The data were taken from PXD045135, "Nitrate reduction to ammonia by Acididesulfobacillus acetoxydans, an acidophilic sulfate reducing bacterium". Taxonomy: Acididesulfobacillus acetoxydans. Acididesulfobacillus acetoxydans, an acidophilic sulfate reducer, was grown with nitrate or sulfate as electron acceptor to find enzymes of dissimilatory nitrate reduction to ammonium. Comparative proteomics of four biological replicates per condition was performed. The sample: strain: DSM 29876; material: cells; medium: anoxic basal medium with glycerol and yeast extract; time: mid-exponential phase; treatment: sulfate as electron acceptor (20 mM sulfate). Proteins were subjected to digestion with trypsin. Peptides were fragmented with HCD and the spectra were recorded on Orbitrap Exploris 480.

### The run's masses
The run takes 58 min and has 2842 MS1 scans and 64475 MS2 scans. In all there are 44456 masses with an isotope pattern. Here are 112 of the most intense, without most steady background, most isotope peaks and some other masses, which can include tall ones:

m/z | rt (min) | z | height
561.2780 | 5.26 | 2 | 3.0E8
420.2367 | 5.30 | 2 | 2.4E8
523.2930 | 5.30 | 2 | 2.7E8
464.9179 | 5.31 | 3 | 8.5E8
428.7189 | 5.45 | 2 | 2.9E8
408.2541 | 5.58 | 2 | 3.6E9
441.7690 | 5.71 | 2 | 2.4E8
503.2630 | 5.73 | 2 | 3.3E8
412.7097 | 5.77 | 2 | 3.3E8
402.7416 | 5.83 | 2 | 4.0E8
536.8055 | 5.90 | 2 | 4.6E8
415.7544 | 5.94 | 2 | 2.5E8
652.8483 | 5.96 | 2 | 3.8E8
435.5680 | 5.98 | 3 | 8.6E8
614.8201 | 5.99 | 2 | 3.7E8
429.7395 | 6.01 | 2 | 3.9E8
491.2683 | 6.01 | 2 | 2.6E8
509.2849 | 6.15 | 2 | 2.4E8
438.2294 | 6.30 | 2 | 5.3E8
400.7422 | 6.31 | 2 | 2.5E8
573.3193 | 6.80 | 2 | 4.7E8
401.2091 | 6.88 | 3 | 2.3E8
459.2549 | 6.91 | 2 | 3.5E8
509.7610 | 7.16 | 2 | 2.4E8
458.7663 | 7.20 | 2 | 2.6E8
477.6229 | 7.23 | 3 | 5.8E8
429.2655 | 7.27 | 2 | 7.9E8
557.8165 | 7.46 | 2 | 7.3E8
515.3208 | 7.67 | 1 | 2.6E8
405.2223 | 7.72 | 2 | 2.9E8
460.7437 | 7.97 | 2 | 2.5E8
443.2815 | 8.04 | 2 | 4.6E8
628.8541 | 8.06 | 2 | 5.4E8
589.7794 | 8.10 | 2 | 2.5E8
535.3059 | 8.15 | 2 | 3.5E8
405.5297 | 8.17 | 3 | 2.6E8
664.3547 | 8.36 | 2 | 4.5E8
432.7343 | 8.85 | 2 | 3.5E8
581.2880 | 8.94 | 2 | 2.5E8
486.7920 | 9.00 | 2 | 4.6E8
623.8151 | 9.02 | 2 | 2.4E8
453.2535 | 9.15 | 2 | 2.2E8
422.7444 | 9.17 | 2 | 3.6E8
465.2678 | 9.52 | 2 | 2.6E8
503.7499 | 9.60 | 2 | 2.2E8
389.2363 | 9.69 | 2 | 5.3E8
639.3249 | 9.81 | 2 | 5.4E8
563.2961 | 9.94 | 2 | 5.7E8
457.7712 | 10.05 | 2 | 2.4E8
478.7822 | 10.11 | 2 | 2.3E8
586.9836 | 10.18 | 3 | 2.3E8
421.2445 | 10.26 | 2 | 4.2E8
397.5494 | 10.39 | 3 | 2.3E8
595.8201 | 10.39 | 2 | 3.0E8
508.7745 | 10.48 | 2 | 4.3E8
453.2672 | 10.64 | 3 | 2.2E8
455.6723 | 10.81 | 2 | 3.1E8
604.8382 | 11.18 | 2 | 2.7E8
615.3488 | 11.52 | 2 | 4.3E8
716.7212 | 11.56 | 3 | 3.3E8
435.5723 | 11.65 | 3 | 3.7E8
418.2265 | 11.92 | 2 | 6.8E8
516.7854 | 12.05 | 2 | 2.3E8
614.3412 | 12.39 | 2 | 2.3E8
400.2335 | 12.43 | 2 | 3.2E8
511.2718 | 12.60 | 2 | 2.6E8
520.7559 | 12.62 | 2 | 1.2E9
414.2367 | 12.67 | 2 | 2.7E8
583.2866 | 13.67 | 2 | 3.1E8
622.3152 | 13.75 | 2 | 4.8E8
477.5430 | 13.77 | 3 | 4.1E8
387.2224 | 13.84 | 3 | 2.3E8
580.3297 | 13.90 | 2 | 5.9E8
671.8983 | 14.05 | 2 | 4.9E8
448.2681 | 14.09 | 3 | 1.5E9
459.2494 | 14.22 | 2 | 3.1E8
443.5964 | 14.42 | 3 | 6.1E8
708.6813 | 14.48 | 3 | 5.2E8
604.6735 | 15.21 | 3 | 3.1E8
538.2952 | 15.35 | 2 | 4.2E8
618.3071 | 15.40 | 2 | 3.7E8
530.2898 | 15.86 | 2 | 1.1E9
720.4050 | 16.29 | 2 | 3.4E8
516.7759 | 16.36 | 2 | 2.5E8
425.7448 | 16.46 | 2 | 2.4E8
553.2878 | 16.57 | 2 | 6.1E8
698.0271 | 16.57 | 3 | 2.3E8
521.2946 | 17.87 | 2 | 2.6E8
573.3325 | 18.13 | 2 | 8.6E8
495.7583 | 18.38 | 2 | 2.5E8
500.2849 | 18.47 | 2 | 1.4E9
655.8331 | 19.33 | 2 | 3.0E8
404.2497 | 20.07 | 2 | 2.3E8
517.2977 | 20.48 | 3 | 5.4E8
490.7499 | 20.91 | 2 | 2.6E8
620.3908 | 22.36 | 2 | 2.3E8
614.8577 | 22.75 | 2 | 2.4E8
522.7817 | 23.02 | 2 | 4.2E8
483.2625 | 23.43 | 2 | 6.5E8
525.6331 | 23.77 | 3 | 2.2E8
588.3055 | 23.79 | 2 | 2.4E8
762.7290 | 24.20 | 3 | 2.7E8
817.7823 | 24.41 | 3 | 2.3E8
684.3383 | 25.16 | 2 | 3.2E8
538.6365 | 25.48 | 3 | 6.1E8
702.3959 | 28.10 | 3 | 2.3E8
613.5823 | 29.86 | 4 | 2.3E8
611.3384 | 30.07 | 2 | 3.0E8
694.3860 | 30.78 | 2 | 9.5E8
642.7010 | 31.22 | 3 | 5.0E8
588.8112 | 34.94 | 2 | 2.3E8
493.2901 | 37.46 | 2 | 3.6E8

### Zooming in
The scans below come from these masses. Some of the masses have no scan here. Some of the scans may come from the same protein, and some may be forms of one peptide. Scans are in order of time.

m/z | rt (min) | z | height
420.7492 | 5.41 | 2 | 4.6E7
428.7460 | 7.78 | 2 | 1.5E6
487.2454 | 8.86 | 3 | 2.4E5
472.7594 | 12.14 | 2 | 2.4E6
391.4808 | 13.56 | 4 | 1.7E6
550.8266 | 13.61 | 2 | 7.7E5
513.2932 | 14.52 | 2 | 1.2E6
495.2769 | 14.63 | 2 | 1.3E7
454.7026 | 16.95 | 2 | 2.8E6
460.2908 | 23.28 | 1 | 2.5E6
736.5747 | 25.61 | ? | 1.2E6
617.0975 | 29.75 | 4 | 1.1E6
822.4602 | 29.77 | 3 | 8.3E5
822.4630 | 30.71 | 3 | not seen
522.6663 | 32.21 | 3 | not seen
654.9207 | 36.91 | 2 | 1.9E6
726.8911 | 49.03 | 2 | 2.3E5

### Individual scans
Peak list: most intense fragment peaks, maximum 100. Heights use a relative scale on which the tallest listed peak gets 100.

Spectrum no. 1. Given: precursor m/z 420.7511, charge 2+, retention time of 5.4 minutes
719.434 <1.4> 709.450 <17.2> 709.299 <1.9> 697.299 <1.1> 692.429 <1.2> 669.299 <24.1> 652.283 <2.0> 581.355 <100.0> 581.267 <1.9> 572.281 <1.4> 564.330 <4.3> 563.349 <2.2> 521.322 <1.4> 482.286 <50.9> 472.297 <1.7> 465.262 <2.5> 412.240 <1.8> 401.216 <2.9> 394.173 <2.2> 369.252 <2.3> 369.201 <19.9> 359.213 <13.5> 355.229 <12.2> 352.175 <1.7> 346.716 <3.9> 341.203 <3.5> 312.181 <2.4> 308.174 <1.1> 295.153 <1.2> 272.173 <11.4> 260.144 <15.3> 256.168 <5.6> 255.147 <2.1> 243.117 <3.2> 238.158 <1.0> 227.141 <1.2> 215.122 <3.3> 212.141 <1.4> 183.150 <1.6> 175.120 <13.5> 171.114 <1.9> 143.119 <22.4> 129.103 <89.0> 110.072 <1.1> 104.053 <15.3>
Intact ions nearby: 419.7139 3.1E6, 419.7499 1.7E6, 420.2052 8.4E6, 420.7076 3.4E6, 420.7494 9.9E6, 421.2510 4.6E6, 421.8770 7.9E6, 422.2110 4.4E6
Ion assignments: y(1)+ = 175.12; y(2)+ = 312.18; y(3)+ = 369.20; y(4)+ = 482.29; y(5)+ = 581.36; y(6)+ = 709.45; y(6)++ = 355.23; b(2)+ = 260.14; b(3)+ = 359.21; b(4)+ = 472.30; y(2)-NH3+ = 295.15; y(3)-NH3+ = 352.18; y(4)-NH3+ = 465.26; y(5)-NH3+ = 564.33; y(6)-NH3+ = 692.43; y(6)-NH3++ = 346.72; b(2)-NH3+ = 243.12; b(3)-H2O+ = 341.20; prec-NH3++ = 412.24; internal LG-CO = 143.12; internal LG = 171.11; internal LGH = 308.17; imm M = 104.05; imm H = 110.07
Peptide candidates:
- MKVLGHR, probability 0.99

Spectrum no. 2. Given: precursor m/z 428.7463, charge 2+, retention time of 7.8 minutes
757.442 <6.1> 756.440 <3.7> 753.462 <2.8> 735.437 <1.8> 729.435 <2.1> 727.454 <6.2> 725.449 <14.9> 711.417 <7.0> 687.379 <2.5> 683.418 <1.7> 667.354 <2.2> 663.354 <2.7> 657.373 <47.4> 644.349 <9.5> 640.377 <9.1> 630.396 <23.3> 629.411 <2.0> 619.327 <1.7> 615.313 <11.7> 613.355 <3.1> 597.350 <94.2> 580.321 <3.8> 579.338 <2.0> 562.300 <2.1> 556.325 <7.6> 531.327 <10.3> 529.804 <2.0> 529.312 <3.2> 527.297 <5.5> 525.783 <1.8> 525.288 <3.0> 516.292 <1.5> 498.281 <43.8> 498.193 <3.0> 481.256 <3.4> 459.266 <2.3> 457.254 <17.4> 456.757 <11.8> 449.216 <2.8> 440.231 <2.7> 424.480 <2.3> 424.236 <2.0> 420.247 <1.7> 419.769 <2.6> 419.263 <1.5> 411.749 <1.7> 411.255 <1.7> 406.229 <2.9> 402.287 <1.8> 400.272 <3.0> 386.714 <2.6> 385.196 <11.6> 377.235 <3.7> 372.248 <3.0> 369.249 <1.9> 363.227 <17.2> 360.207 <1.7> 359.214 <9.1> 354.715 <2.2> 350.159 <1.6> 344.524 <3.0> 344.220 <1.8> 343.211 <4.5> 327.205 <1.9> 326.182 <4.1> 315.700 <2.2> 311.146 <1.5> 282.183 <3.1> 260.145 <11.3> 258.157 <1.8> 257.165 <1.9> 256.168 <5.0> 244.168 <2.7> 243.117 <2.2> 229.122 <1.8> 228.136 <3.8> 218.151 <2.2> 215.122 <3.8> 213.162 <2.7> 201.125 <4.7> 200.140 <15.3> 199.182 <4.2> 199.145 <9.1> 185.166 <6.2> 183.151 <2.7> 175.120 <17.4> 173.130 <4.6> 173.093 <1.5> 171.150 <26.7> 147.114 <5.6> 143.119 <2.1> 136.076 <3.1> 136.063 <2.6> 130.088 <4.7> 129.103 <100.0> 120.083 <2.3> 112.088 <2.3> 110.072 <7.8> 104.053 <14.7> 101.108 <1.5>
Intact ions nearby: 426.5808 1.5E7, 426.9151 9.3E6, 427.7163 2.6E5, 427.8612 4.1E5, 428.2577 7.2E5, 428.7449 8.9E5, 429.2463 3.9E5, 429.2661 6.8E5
Compared with scan 1, this peptide measures about 15.99 Da heavier. Recurring here: scan 1's b(2)+, b(3)+ and y(1)+. Shifted by that mass, divided by the ion's charge: that scan's y(3)+ to 385.20, y(4)+ to 498.28, y(5)+ to 597.35, y(6)+ to 725.45, y(6)++ to 363.23.
Ion assignments: y(1)+ = 175.12; y(3)+ = 385.20; y(4)+ = 498.28; y(5)+ = 597.35; y(6)+ = 725.45; y(6)++ = 363.23; b(2)+ = 260.15; b(3)+ = 359.21; y(2)-NH3+ = 311.15; y(4)-NH3+ = 481.26; y(5)-NH3+ = 580.32; y(6)-NH3++ = 354.72; b(2)-NH3+ = 243.12; b(4)-NH3++ = 228.14; imm K = 101.11; imm M = 104.05; imm H = 110.07; imm R-NH3 = 112.09
Peptide candidates:
- MKVLGH[+15.9949]R, probability 0.75

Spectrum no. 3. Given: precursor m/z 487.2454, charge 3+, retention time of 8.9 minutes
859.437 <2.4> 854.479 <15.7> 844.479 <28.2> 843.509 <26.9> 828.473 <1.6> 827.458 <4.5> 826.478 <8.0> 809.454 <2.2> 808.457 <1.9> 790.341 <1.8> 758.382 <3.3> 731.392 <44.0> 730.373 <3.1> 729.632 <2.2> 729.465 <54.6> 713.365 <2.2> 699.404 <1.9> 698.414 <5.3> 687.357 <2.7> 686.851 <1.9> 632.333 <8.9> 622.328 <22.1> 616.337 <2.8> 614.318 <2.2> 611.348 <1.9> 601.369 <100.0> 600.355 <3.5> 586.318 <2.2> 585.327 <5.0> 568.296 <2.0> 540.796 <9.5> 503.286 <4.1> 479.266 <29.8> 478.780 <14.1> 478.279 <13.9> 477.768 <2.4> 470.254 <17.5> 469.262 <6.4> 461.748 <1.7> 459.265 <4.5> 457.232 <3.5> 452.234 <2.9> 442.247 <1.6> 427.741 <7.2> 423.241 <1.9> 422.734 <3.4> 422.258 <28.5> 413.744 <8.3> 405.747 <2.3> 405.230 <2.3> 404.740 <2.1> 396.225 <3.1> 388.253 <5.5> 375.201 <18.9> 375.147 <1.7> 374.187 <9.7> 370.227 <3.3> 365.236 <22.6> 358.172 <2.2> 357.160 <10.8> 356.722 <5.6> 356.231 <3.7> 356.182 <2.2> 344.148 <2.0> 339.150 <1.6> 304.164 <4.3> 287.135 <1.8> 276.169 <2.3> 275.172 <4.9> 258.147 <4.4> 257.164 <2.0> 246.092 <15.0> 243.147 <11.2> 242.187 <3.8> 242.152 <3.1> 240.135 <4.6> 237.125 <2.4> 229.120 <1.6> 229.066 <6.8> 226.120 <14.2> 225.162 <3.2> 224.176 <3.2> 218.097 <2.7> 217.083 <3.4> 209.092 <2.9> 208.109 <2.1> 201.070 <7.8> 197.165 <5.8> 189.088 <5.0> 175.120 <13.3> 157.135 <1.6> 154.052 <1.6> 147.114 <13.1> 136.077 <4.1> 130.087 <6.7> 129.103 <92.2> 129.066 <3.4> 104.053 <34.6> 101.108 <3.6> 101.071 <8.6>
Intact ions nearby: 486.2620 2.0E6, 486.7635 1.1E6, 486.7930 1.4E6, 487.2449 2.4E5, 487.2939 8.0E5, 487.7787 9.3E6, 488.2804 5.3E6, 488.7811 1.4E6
Ion assignments: y(1)+ = 175.12; y(2)+ = 304.16; y(7)++ = 459.27; y(8)++ = 540.80; y(9)++ = 622.33; y(10)++ = 686.85; b(2)+ = 217.08; y(2)-NH3+ = 287.14; a(2)+ = 189.09; imm K = 101.11; imm Y = 136.08; y(10)++ iso1 = 687.36
Peptide candidates:
- SEYYLSREKER, probability 0.90
Further peaks fit a co-eluting peptide: KLVEDLQK, 2+, precursor 486.79. Ions: y(1)+ = 147.11; b(2)+ = 242.19; y(2)+ = 275.17; y(4)+ = 503.29; b(5)+ = 585.33; y(5)+ = 632.33; b(6)+ = 698.41; y(7)+ = 844.48

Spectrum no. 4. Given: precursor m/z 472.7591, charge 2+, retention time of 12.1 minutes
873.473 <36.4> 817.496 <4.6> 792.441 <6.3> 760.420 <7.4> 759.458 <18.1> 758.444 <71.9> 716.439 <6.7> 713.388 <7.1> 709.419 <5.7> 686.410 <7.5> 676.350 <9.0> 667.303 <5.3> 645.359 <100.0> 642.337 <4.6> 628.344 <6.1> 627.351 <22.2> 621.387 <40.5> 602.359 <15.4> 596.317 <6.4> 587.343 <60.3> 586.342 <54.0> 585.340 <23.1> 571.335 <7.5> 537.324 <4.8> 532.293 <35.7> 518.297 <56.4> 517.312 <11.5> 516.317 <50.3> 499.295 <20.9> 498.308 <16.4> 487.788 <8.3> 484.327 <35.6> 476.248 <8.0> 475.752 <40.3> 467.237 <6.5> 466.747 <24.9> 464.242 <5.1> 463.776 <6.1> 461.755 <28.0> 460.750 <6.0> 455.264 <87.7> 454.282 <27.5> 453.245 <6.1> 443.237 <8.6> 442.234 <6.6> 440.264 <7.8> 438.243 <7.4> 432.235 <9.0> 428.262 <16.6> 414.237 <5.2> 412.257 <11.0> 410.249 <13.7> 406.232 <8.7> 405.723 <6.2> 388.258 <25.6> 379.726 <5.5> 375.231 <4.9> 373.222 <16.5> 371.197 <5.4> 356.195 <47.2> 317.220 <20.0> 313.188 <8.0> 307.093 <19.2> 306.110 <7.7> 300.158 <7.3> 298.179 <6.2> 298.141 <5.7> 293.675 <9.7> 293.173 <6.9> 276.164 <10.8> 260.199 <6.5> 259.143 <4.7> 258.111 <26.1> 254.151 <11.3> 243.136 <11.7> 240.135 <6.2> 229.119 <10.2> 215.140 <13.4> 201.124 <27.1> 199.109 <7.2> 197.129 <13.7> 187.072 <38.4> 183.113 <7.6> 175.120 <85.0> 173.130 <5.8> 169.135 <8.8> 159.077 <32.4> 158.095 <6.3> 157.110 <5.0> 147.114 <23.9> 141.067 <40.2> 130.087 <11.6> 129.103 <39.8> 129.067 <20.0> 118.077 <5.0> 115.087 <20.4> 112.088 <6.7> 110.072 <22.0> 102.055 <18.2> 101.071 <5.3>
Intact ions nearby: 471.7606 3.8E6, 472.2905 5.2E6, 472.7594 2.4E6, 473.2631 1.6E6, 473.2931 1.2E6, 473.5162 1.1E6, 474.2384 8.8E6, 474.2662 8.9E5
Ion assignments: y(1)+ = 147.11; y(2)+ = 260.20; y(3)+ = 317.22; y(4)+ = 388.26; y(5)+ = 516.32; y(6)+ = 645.36; y(7)+ = 758.44; y(7)++ = 379.73; y(8)+ = 873.47; b(2)+ = 187.07; b(3)+ = 300.16; y(1)-H2O+ = 129.10; y(1)-NH3+ = 130.09; y(5)-NH3+ = 499.30; y(6)-H2O+ = 627.35; b(7)-H2O+ = 667.30; a(2)+ = 159.08; prec-NH3++ = 464.24; internal LEQ = 371.20; internal LEQA = 442.23; imm Q = 101.07; imm E = 102.06
Peptide candidates:
- ADLEQAGLK, probability 0.99

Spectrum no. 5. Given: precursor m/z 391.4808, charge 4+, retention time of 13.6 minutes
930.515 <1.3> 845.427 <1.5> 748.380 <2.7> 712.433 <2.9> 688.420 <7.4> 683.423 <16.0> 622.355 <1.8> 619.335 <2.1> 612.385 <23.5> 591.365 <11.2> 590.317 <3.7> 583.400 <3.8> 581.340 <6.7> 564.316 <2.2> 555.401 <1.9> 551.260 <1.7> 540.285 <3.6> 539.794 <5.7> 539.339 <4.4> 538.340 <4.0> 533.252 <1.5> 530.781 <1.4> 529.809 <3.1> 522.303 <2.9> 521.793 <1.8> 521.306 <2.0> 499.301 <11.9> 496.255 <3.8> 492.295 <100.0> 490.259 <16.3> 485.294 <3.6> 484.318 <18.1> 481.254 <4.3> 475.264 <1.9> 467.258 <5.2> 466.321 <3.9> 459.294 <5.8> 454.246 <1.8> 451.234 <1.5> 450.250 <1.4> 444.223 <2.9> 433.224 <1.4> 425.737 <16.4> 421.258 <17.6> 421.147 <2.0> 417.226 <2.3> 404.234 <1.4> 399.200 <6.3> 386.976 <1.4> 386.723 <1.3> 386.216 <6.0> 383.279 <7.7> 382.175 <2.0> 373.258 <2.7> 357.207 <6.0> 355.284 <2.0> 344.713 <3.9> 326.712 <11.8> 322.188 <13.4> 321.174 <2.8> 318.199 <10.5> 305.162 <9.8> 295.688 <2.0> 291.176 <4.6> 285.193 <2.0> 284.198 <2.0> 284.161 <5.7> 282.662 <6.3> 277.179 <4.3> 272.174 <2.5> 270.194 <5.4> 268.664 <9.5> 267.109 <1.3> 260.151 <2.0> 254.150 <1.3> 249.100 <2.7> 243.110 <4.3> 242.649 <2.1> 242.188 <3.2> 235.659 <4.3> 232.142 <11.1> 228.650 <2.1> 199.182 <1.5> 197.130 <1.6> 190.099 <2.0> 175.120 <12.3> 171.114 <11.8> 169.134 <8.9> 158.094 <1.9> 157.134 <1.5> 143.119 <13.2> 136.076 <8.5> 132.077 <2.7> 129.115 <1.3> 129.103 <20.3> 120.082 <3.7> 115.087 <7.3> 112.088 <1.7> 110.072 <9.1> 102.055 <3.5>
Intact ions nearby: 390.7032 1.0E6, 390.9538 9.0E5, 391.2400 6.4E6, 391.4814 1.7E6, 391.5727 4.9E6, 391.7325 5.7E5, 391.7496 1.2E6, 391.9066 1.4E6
Ion assignments: no assignments
Peptide candidates: unassigned
Part of the spectrum fits: LKNQPVAVFR, 3+, precursor 391.24. Ions: y(1)+ = 175.12; b(2)+ = 242.19; y(2)+ = 322.19; y(3)+ = 421.26; y(4)+ = 492.30; b(5)+ = 581.34; y(5)+ = 591.37; y(8)+ = 930.52

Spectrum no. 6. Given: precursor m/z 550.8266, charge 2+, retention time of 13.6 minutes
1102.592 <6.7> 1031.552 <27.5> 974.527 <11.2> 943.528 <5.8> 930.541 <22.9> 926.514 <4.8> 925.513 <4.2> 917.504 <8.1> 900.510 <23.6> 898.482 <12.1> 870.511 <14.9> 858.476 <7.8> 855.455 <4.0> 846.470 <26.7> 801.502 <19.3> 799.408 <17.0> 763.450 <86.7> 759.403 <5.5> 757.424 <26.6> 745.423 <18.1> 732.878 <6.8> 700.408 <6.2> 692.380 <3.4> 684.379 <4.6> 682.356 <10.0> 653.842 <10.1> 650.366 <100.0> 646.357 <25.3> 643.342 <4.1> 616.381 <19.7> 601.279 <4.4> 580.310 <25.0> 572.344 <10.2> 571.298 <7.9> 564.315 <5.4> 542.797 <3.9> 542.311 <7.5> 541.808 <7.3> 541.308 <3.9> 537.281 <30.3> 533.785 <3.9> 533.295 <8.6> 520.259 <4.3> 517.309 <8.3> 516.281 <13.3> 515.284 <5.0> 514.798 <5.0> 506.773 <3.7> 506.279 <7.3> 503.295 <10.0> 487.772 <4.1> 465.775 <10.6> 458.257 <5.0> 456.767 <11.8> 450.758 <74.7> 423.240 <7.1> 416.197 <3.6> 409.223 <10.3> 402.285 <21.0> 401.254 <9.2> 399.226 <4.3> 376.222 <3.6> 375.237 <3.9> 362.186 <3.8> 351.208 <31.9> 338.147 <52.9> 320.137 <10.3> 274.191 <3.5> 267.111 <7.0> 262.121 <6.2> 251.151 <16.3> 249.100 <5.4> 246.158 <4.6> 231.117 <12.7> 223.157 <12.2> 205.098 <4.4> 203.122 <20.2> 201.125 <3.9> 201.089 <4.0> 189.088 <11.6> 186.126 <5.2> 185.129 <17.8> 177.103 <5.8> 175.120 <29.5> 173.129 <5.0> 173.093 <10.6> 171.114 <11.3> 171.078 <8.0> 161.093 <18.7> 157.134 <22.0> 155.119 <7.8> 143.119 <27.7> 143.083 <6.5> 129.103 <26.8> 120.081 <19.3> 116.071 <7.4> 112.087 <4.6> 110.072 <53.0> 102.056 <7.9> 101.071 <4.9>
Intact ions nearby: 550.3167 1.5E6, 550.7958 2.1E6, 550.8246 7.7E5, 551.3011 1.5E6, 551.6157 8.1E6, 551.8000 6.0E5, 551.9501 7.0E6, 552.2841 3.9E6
Ion assignments: y(1)+ = 175.12; y(3)+ = 375.24; y(4)+ = 503.30; y(5)+ = 616.38; y(7)+ = 801.50; y(7)++ = 401.25; y(8)+ = 930.54; y(8)++ = 465.78; b(2)+ = 171.11; y(8)-H2O++ = 456.77; a(2)+ = 143.12; prec-NH3++ = 542.31; imm Q = 101.07; imm E = 102.06; imm R-NH3 = 112.09
Peptide candidates:
- GIEGKIQSIR, probability 0.90
Further peaks fit a co-eluting peptide: AEHLLQYAR, 2+, precursor 550.80. Ions: b(2)+ = 201.09; y(2)+ = 246.16; b(3)+ = 338.15; y(3)+ = 409.22; y(4)+ = 537.28; b(5)+ = 564.32; y(5)+ = 650.37; b(6)+ = 692.38; y(6)+ = 763.45; y(7)+ = 900.51

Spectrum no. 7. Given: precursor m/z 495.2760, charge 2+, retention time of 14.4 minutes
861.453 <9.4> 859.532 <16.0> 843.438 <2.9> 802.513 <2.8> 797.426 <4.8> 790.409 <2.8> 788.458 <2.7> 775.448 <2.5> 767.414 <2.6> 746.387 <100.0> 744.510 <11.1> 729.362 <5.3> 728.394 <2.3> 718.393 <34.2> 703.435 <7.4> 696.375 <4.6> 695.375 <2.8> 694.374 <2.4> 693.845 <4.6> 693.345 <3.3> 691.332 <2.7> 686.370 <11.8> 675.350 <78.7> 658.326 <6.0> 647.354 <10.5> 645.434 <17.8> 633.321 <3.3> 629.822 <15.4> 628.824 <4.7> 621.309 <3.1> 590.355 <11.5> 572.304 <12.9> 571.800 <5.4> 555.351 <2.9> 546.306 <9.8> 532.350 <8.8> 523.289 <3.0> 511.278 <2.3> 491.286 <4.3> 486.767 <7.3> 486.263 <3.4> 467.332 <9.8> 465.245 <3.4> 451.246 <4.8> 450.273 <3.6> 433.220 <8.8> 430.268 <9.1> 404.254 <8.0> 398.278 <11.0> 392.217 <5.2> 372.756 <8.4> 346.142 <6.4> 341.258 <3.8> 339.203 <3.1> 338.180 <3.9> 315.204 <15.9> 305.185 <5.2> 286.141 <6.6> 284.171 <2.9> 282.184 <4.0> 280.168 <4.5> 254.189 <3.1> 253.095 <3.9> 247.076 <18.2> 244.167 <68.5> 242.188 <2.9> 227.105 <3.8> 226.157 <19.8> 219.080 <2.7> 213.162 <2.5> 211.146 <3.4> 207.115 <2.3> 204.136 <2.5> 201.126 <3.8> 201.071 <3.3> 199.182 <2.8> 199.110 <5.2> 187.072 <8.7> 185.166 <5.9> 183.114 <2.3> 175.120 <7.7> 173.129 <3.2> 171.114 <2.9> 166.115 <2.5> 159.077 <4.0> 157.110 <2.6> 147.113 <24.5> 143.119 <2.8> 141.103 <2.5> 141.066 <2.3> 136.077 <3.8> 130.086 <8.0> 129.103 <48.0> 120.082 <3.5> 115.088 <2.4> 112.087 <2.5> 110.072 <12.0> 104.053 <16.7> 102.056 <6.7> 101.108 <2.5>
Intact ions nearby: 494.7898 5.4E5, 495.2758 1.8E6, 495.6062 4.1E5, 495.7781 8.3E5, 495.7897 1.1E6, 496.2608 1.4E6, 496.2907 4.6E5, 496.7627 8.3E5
Ion assignments: y(1)+ = 147.11; y(2)+ = 244.17; y(3)+ = 315.20; y(6)+ = 686.37; b(3)+ = 433.22; b(4)+ = 546.31; b(5)+ = 675.35; b(5)++ = 338.18; b(6)+ = 746.39; b(7)+ = 843.44; y(1)-H2O+ = 129.10; y(1)-NH3+ = 130.09; y(2)-H2O+ = 226.16; b(5)-NH3+ = 658.33; b(6)-NH3+ = 729.36; a(5)+ = 647.35; a(6)+ = 718.39; prec-NH3++ = 486.77; imm K = 101.11; imm E = 102.06; imm R-NH3 = 112.09; imm F = 120.08
Peptide candidates:
- RFEIEAPK, probability 0.99
Further peaks fit a co-eluting peptide: MDVLKVSAK, 2+, precursor 495.79. Ions: b(2)+ = 247.08; y(3)+ = 305.19; y(4)+ = 404.25; y(5)+ = 532.35; y(6)+ = 645.43; y(8)+ = 859.53

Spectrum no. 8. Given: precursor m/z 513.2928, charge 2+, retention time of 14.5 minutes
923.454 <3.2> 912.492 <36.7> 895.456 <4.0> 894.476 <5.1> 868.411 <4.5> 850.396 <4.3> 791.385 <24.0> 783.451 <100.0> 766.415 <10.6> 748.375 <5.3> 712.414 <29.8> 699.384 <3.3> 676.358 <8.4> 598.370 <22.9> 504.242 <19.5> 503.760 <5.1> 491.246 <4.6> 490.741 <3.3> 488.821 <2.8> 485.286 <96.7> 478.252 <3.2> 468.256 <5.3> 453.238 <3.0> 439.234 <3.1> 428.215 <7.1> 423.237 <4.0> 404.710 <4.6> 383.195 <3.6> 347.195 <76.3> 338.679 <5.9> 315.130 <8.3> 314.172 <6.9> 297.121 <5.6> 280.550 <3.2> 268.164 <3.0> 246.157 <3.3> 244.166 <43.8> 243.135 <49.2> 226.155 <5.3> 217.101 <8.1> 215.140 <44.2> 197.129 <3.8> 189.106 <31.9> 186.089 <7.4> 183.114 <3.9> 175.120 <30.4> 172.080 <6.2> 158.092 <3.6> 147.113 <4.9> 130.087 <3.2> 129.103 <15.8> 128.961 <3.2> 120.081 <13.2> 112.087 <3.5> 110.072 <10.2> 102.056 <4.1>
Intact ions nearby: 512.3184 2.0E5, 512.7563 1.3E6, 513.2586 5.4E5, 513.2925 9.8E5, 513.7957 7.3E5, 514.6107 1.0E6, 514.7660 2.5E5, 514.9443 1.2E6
Ion assignments: y(1)+ = 175.12; y(4)+ = 485.29; y(5)+ = 598.37; y(6)+ = 712.41; y(7)+ = 783.45; y(8)+ = 912.49; b(2)+ = 243.14; b(3)+ = 314.17; b(4)+ = 428.22; y(1)-NH3+ = 158.09; y(4)-NH3+ = 468.26; y(8)-H2O+ = 894.48; a(2)+ = 215.14; internal AN = 186.09; internal PV = 197.13; internal EAN-H2O = 297.12; internal EAN = 315.13; imm E = 102.06; imm R-NH3 = 112.09
Peptide candidates:
- IEANLPVNR, probability 0.99

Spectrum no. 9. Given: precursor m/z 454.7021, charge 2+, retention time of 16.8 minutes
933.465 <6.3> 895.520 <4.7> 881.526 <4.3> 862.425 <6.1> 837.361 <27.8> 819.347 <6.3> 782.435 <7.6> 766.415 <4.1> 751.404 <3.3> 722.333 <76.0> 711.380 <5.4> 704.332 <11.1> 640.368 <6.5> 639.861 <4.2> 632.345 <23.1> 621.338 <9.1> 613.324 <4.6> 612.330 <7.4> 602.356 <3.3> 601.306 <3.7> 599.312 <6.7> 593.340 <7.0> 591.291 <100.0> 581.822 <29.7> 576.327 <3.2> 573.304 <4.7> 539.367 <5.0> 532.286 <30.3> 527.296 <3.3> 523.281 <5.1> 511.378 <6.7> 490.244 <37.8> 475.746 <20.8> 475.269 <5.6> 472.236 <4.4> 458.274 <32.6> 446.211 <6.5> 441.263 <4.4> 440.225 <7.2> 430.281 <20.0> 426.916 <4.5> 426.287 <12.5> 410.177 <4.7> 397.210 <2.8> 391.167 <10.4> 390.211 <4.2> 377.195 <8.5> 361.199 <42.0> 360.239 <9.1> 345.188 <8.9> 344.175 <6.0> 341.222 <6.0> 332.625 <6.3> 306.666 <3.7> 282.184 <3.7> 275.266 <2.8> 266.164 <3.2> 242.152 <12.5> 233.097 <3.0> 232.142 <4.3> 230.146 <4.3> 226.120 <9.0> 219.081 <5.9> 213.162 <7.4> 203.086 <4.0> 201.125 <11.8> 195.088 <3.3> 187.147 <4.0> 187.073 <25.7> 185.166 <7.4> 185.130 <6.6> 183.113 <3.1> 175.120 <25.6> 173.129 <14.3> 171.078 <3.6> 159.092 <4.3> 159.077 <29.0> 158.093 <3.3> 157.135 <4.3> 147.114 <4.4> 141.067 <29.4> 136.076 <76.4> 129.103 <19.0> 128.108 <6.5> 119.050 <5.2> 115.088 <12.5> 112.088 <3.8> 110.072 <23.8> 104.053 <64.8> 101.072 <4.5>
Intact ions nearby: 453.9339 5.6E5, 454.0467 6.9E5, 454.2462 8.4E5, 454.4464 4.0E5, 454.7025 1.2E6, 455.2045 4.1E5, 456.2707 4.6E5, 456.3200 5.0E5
Ion assignments: y(1)+ = 175.12; y(2)+ = 361.20; y(3)+ = 490.24; y(4)+ = 591.29; y(5)+ = 722.33; y(6)+ = 837.36; b(2)+ = 187.07; y(1)-NH3+ = 158.09; y(2)-NH3+ = 344.18; y(3)-H2O+ = 472.24; y(6)-H2O+ = 819.35; y(6)-H2O++ = 410.18; a(2)+ = 159.08; internal MT = 233.10; imm M = 104.05; imm R-NH3 = 112.09; imm W = 159.09
Peptide candidates:
- ADMTEWR, probability 0.99
Further peaks fit a co-eluting peptide: RSTIYPQMVGHTIAVHDGRK, 5+, precursor 454.05. Ions: y(1)+ = 147.11; b(3)+ = 345.19; y(3)+ = 360.24; b(4)+ = 458.27; b(5)+ = 621.34; y(7)+ = 782.44; y(8)+ = 895.52

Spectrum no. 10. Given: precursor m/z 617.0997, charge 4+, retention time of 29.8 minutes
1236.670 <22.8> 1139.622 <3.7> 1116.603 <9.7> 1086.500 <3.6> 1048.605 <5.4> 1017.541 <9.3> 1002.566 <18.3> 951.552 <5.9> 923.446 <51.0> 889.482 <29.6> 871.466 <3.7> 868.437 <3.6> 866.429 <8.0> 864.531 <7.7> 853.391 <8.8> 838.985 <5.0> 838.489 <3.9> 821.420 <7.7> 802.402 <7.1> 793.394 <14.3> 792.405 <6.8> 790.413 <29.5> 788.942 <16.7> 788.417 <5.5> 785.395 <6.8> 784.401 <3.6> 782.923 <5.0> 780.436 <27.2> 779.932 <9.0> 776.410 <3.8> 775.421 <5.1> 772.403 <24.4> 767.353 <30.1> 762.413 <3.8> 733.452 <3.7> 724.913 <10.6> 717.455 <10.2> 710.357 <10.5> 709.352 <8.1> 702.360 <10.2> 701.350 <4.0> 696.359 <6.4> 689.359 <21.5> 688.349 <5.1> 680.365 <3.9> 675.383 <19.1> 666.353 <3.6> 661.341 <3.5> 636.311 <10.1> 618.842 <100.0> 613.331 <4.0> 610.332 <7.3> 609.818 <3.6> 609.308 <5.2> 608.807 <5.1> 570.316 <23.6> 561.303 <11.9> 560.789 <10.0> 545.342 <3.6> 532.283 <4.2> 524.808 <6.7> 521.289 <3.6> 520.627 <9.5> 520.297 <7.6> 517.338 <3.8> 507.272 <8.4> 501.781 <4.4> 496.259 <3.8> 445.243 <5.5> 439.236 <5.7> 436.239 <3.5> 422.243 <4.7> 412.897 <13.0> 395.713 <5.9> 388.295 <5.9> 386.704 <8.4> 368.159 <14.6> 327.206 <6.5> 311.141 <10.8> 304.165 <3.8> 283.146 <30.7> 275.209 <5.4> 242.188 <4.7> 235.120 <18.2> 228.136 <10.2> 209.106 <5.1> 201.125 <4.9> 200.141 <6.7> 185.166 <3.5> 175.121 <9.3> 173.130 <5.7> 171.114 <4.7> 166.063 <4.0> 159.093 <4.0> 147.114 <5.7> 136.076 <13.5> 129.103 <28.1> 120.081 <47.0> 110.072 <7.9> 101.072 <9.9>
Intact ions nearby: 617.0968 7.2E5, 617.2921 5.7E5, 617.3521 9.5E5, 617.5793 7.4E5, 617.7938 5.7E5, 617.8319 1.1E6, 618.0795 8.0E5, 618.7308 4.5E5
Ion assignments: y(1)+ = 175.12; y(2)+ = 304.17; y(4)+ = 545.34; y(6)+ = 788.42; y(8)+ = 1002.57; y(8)++ = 501.78; y(9)+ = 1139.62; y(9)++ = 570.32; y(10)+ = 1236.67; y(10)++ = 618.84; y(10)+++ = 412.90; y(11)++ = 675.38; y(12)++ = 724.91; y(14)++ = 838.49; b(5)+ = 561.30; b(7)+ = 689.36; b(8)+ = 790.41; b(8)++ = 395.71; b(9)+ = 889.48; b(9)++ = 445.24; b(10)+ = 1017.54; b(11)+ = 1116.60; b(15)++ = 788.94; y(10)-NH3++ = 610.33; b(3)-H2O+ = 283.15; b(8)-H2O+ = 772.40; b(8)-H2O++ = 386.70; b(9)-H2O+ = 871.47; b(9)-H2O++ = 436.24; b(15)-H2O++ = 779.93; b(15)-NH3++ = 780.44; a(8)+ = 762.41; internal LG = 171.11; internal TV-CO = 173.13; internal VQ-CO = 200.14; internal TV = 201.13; internal VQ = 228.14; internal PH = 235.12; internal IK = 242.19; internal VQV = 327.21; imm Q = 101.07; imm H = 110.07; imm F = 120.08; y(14)++ iso1 = 838.99
Peptide candidates:
- KGDFLGATVQVIPHITNEIKER, probability 0.99

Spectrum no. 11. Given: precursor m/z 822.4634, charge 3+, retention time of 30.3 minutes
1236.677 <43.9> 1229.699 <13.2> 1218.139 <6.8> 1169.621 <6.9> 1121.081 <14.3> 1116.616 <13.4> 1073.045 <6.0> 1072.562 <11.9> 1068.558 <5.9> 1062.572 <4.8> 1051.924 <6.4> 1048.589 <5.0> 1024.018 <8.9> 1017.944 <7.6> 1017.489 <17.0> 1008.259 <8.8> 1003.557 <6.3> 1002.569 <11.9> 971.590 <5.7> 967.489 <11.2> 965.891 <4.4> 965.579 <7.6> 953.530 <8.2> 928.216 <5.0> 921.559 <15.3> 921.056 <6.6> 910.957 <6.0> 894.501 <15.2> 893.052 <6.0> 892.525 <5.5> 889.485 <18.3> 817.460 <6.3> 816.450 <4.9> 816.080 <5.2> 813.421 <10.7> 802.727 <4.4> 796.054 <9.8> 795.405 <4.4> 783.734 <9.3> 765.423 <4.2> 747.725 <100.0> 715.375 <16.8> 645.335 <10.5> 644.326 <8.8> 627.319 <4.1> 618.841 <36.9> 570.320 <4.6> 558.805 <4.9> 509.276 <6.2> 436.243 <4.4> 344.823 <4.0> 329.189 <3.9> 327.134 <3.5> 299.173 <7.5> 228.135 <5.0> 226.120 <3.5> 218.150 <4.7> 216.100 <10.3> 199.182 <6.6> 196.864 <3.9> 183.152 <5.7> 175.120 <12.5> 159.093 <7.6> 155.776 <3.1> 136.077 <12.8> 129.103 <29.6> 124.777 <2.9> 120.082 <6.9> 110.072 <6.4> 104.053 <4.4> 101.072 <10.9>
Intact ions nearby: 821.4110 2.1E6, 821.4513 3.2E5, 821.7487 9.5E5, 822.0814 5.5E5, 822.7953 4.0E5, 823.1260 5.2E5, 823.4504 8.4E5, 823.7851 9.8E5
Same neutral mass as scan 10, at another charge. Recurring here: that scan's b(9)+, b(11)+, y(1)+, y(8)+, y(9)++, y(10)+ and y(10)++.
Ion assignments: y(1)+ = 175.12; y(8)+ = 1002.57; y(9)++ = 570.32; y(10)+ = 1236.68; y(10)++ = 618.84; b(9)+ = 889.49; b(10)++ = 509.28; b(11)+ = 1116.62; b(11)++ = 558.81; b(12)+ = 1229.70; y(5)-NH3++ = 329.19; b(4)-NH3++ = 216.10; b(9)-H2O++ = 436.24; prec-H2O+++ = 816.45; imm Q = 101.07; imm H = 110.07; imm F = 120.08
Peptide candidates:
- KGDFLGATVQVIPHITNEIKER, probability 0.90

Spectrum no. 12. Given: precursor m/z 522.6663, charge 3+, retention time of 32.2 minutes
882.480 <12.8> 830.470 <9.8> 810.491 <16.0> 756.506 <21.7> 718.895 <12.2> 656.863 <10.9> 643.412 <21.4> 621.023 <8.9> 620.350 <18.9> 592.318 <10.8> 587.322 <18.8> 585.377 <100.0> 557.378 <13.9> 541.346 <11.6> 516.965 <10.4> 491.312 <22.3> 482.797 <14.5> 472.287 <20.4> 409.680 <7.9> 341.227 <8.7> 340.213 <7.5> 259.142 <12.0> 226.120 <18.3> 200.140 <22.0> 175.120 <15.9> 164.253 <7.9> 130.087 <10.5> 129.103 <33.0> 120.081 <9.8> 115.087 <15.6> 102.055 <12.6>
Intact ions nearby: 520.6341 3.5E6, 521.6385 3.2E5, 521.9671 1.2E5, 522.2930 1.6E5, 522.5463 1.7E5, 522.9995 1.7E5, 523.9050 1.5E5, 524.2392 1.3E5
Ion assignments: y(6)+ = 643.41; y(7)+ = 756.51; y(9)++ = 491.31; b(4)+ = 472.29; b(5)+ = 585.38; b(7)+ = 810.49; y(1)-H2O+ = 129.10; y(1)-NH3+ = 130.09; y(9)-NH3++ = 482.80; a(5)+ = 557.38; internal PQ = 226.12
Peptide candidates:
- TRLTLPQLNIGVLK, probability 0.90

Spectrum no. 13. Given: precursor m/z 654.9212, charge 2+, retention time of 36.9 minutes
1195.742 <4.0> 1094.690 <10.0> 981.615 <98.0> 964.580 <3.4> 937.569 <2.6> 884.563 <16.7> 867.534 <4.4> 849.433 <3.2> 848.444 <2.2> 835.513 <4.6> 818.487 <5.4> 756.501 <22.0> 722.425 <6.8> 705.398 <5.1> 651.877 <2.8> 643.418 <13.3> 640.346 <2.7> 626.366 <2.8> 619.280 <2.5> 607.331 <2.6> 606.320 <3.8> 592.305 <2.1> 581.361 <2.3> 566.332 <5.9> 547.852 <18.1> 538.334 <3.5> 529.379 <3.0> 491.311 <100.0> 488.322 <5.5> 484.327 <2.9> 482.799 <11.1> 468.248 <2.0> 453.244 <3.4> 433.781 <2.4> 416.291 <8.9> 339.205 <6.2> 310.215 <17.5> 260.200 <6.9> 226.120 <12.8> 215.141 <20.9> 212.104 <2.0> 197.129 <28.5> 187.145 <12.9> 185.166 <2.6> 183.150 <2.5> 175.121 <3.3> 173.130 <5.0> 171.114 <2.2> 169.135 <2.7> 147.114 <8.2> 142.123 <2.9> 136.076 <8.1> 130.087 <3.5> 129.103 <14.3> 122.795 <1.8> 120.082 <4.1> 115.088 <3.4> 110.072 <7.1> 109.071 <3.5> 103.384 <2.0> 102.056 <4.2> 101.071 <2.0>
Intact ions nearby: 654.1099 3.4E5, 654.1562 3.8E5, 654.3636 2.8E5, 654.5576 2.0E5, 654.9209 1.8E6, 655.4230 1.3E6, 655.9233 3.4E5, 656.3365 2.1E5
Compared with scan 12, the neutral mass is about 257.15 Da lighter. The peaks in common include scan 12's y(6)+, y(7)+ and y(9)++. Shifted by that mass: scan 12's b(4)+ to 215.14 (b(2)+ here).
Ion assignments: y(1)+ = 147.11; y(2)+ = 260.20; y(4)+ = 416.29; y(5)+ = 529.38; y(6)+ = 643.42; y(7)+ = 756.50; y(8)+ = 884.56; y(9)+ = 981.62; y(9)++ = 491.31; y(10)+ = 1094.69; y(10)++ = 547.85; y(11)+ = 1195.74; b(2)+ = 215.14; y(1)-H2O+ = 129.10; y(1)-NH3+ = 130.09; y(8)-NH3+ = 867.53; y(9)-NH3+ = 964.58; y(9)-NH3++ = 482.80; b(2)-H2O+ = 197.13; b(3)-H2O+ = 310.22; a(2)+ = 187.15; internal IG = 171.11; internal PQ = 226.12; internal LPQ = 339.21; internal PQLNI = 566.33; imm Q = 101.07
Peptide candidates:
- LTLPQLNIGVLK, probability 0.99

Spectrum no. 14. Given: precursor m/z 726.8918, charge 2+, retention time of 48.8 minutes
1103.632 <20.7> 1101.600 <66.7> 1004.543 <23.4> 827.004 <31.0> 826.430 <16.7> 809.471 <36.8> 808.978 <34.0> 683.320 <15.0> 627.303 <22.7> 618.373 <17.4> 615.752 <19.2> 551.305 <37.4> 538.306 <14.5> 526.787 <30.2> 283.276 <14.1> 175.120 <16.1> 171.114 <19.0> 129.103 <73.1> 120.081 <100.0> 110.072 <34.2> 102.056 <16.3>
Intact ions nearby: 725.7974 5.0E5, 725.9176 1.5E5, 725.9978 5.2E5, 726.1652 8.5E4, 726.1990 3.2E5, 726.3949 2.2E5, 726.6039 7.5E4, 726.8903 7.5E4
Ion assignments: no assignments
Peptide candidates: not identified

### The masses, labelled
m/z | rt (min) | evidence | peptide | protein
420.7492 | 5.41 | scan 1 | MKVLGHR | Glycerophosphodiester phosphodiesterase domain protein (A0A8S0WML7)
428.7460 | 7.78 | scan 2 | MKVLGH[+15.9949]R (uncertain) | Glycerophosphodiester phosphodiesterase domain protein (A0A8S0WML7), if the peptide is right
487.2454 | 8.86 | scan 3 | SEYYLSREKER | Methyltransferase domain protein (A0A8S0XD67)
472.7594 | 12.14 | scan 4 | ADLEQAGLK | pyrG
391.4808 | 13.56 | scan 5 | not assigned | -
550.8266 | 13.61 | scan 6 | GIEGKIQSIR | pyrG
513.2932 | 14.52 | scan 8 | IEANLPVNR | Methyltransferase domain protein (A0A8S0XD67)
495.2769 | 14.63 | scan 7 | RFEIEAPK | pyrG
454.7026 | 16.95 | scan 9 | ADMTEWR | pyrG
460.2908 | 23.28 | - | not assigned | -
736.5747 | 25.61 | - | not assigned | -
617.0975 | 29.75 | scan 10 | KGDFLGATVQVIPHITNEIKER | pyrG
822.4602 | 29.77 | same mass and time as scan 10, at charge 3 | KGDFLGATVQVIPHITNEIKER | pyrG
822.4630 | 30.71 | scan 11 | KGDFLGATVQVIPHITNEIKER | pyrG
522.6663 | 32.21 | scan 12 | TRLTLPQLNIGVLK | Methyltransferase domain protein (A0A8S0XD67)
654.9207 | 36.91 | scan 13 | LTLPQLNIGVLK | Methyltransferase domain protein (A0A8S0XD67)
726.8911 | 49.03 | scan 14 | not assigned | -

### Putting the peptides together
- Scans 3, 8, 12 and 13: 4 peptides of Methyltransferase domain protein (DEACI_2052, A0A8S0XD67). These scans cover residues 2-15, 340-350 and 382-390 of its 652 residues.
- Scans 4, 6, 7, 9, 10 and 11: 5 peptides of CTP synthase (pyrG, A0A8S0XAF1). These scans cover residues 105-126, 265-279, 360-369 and 472-480 of its 535 residues.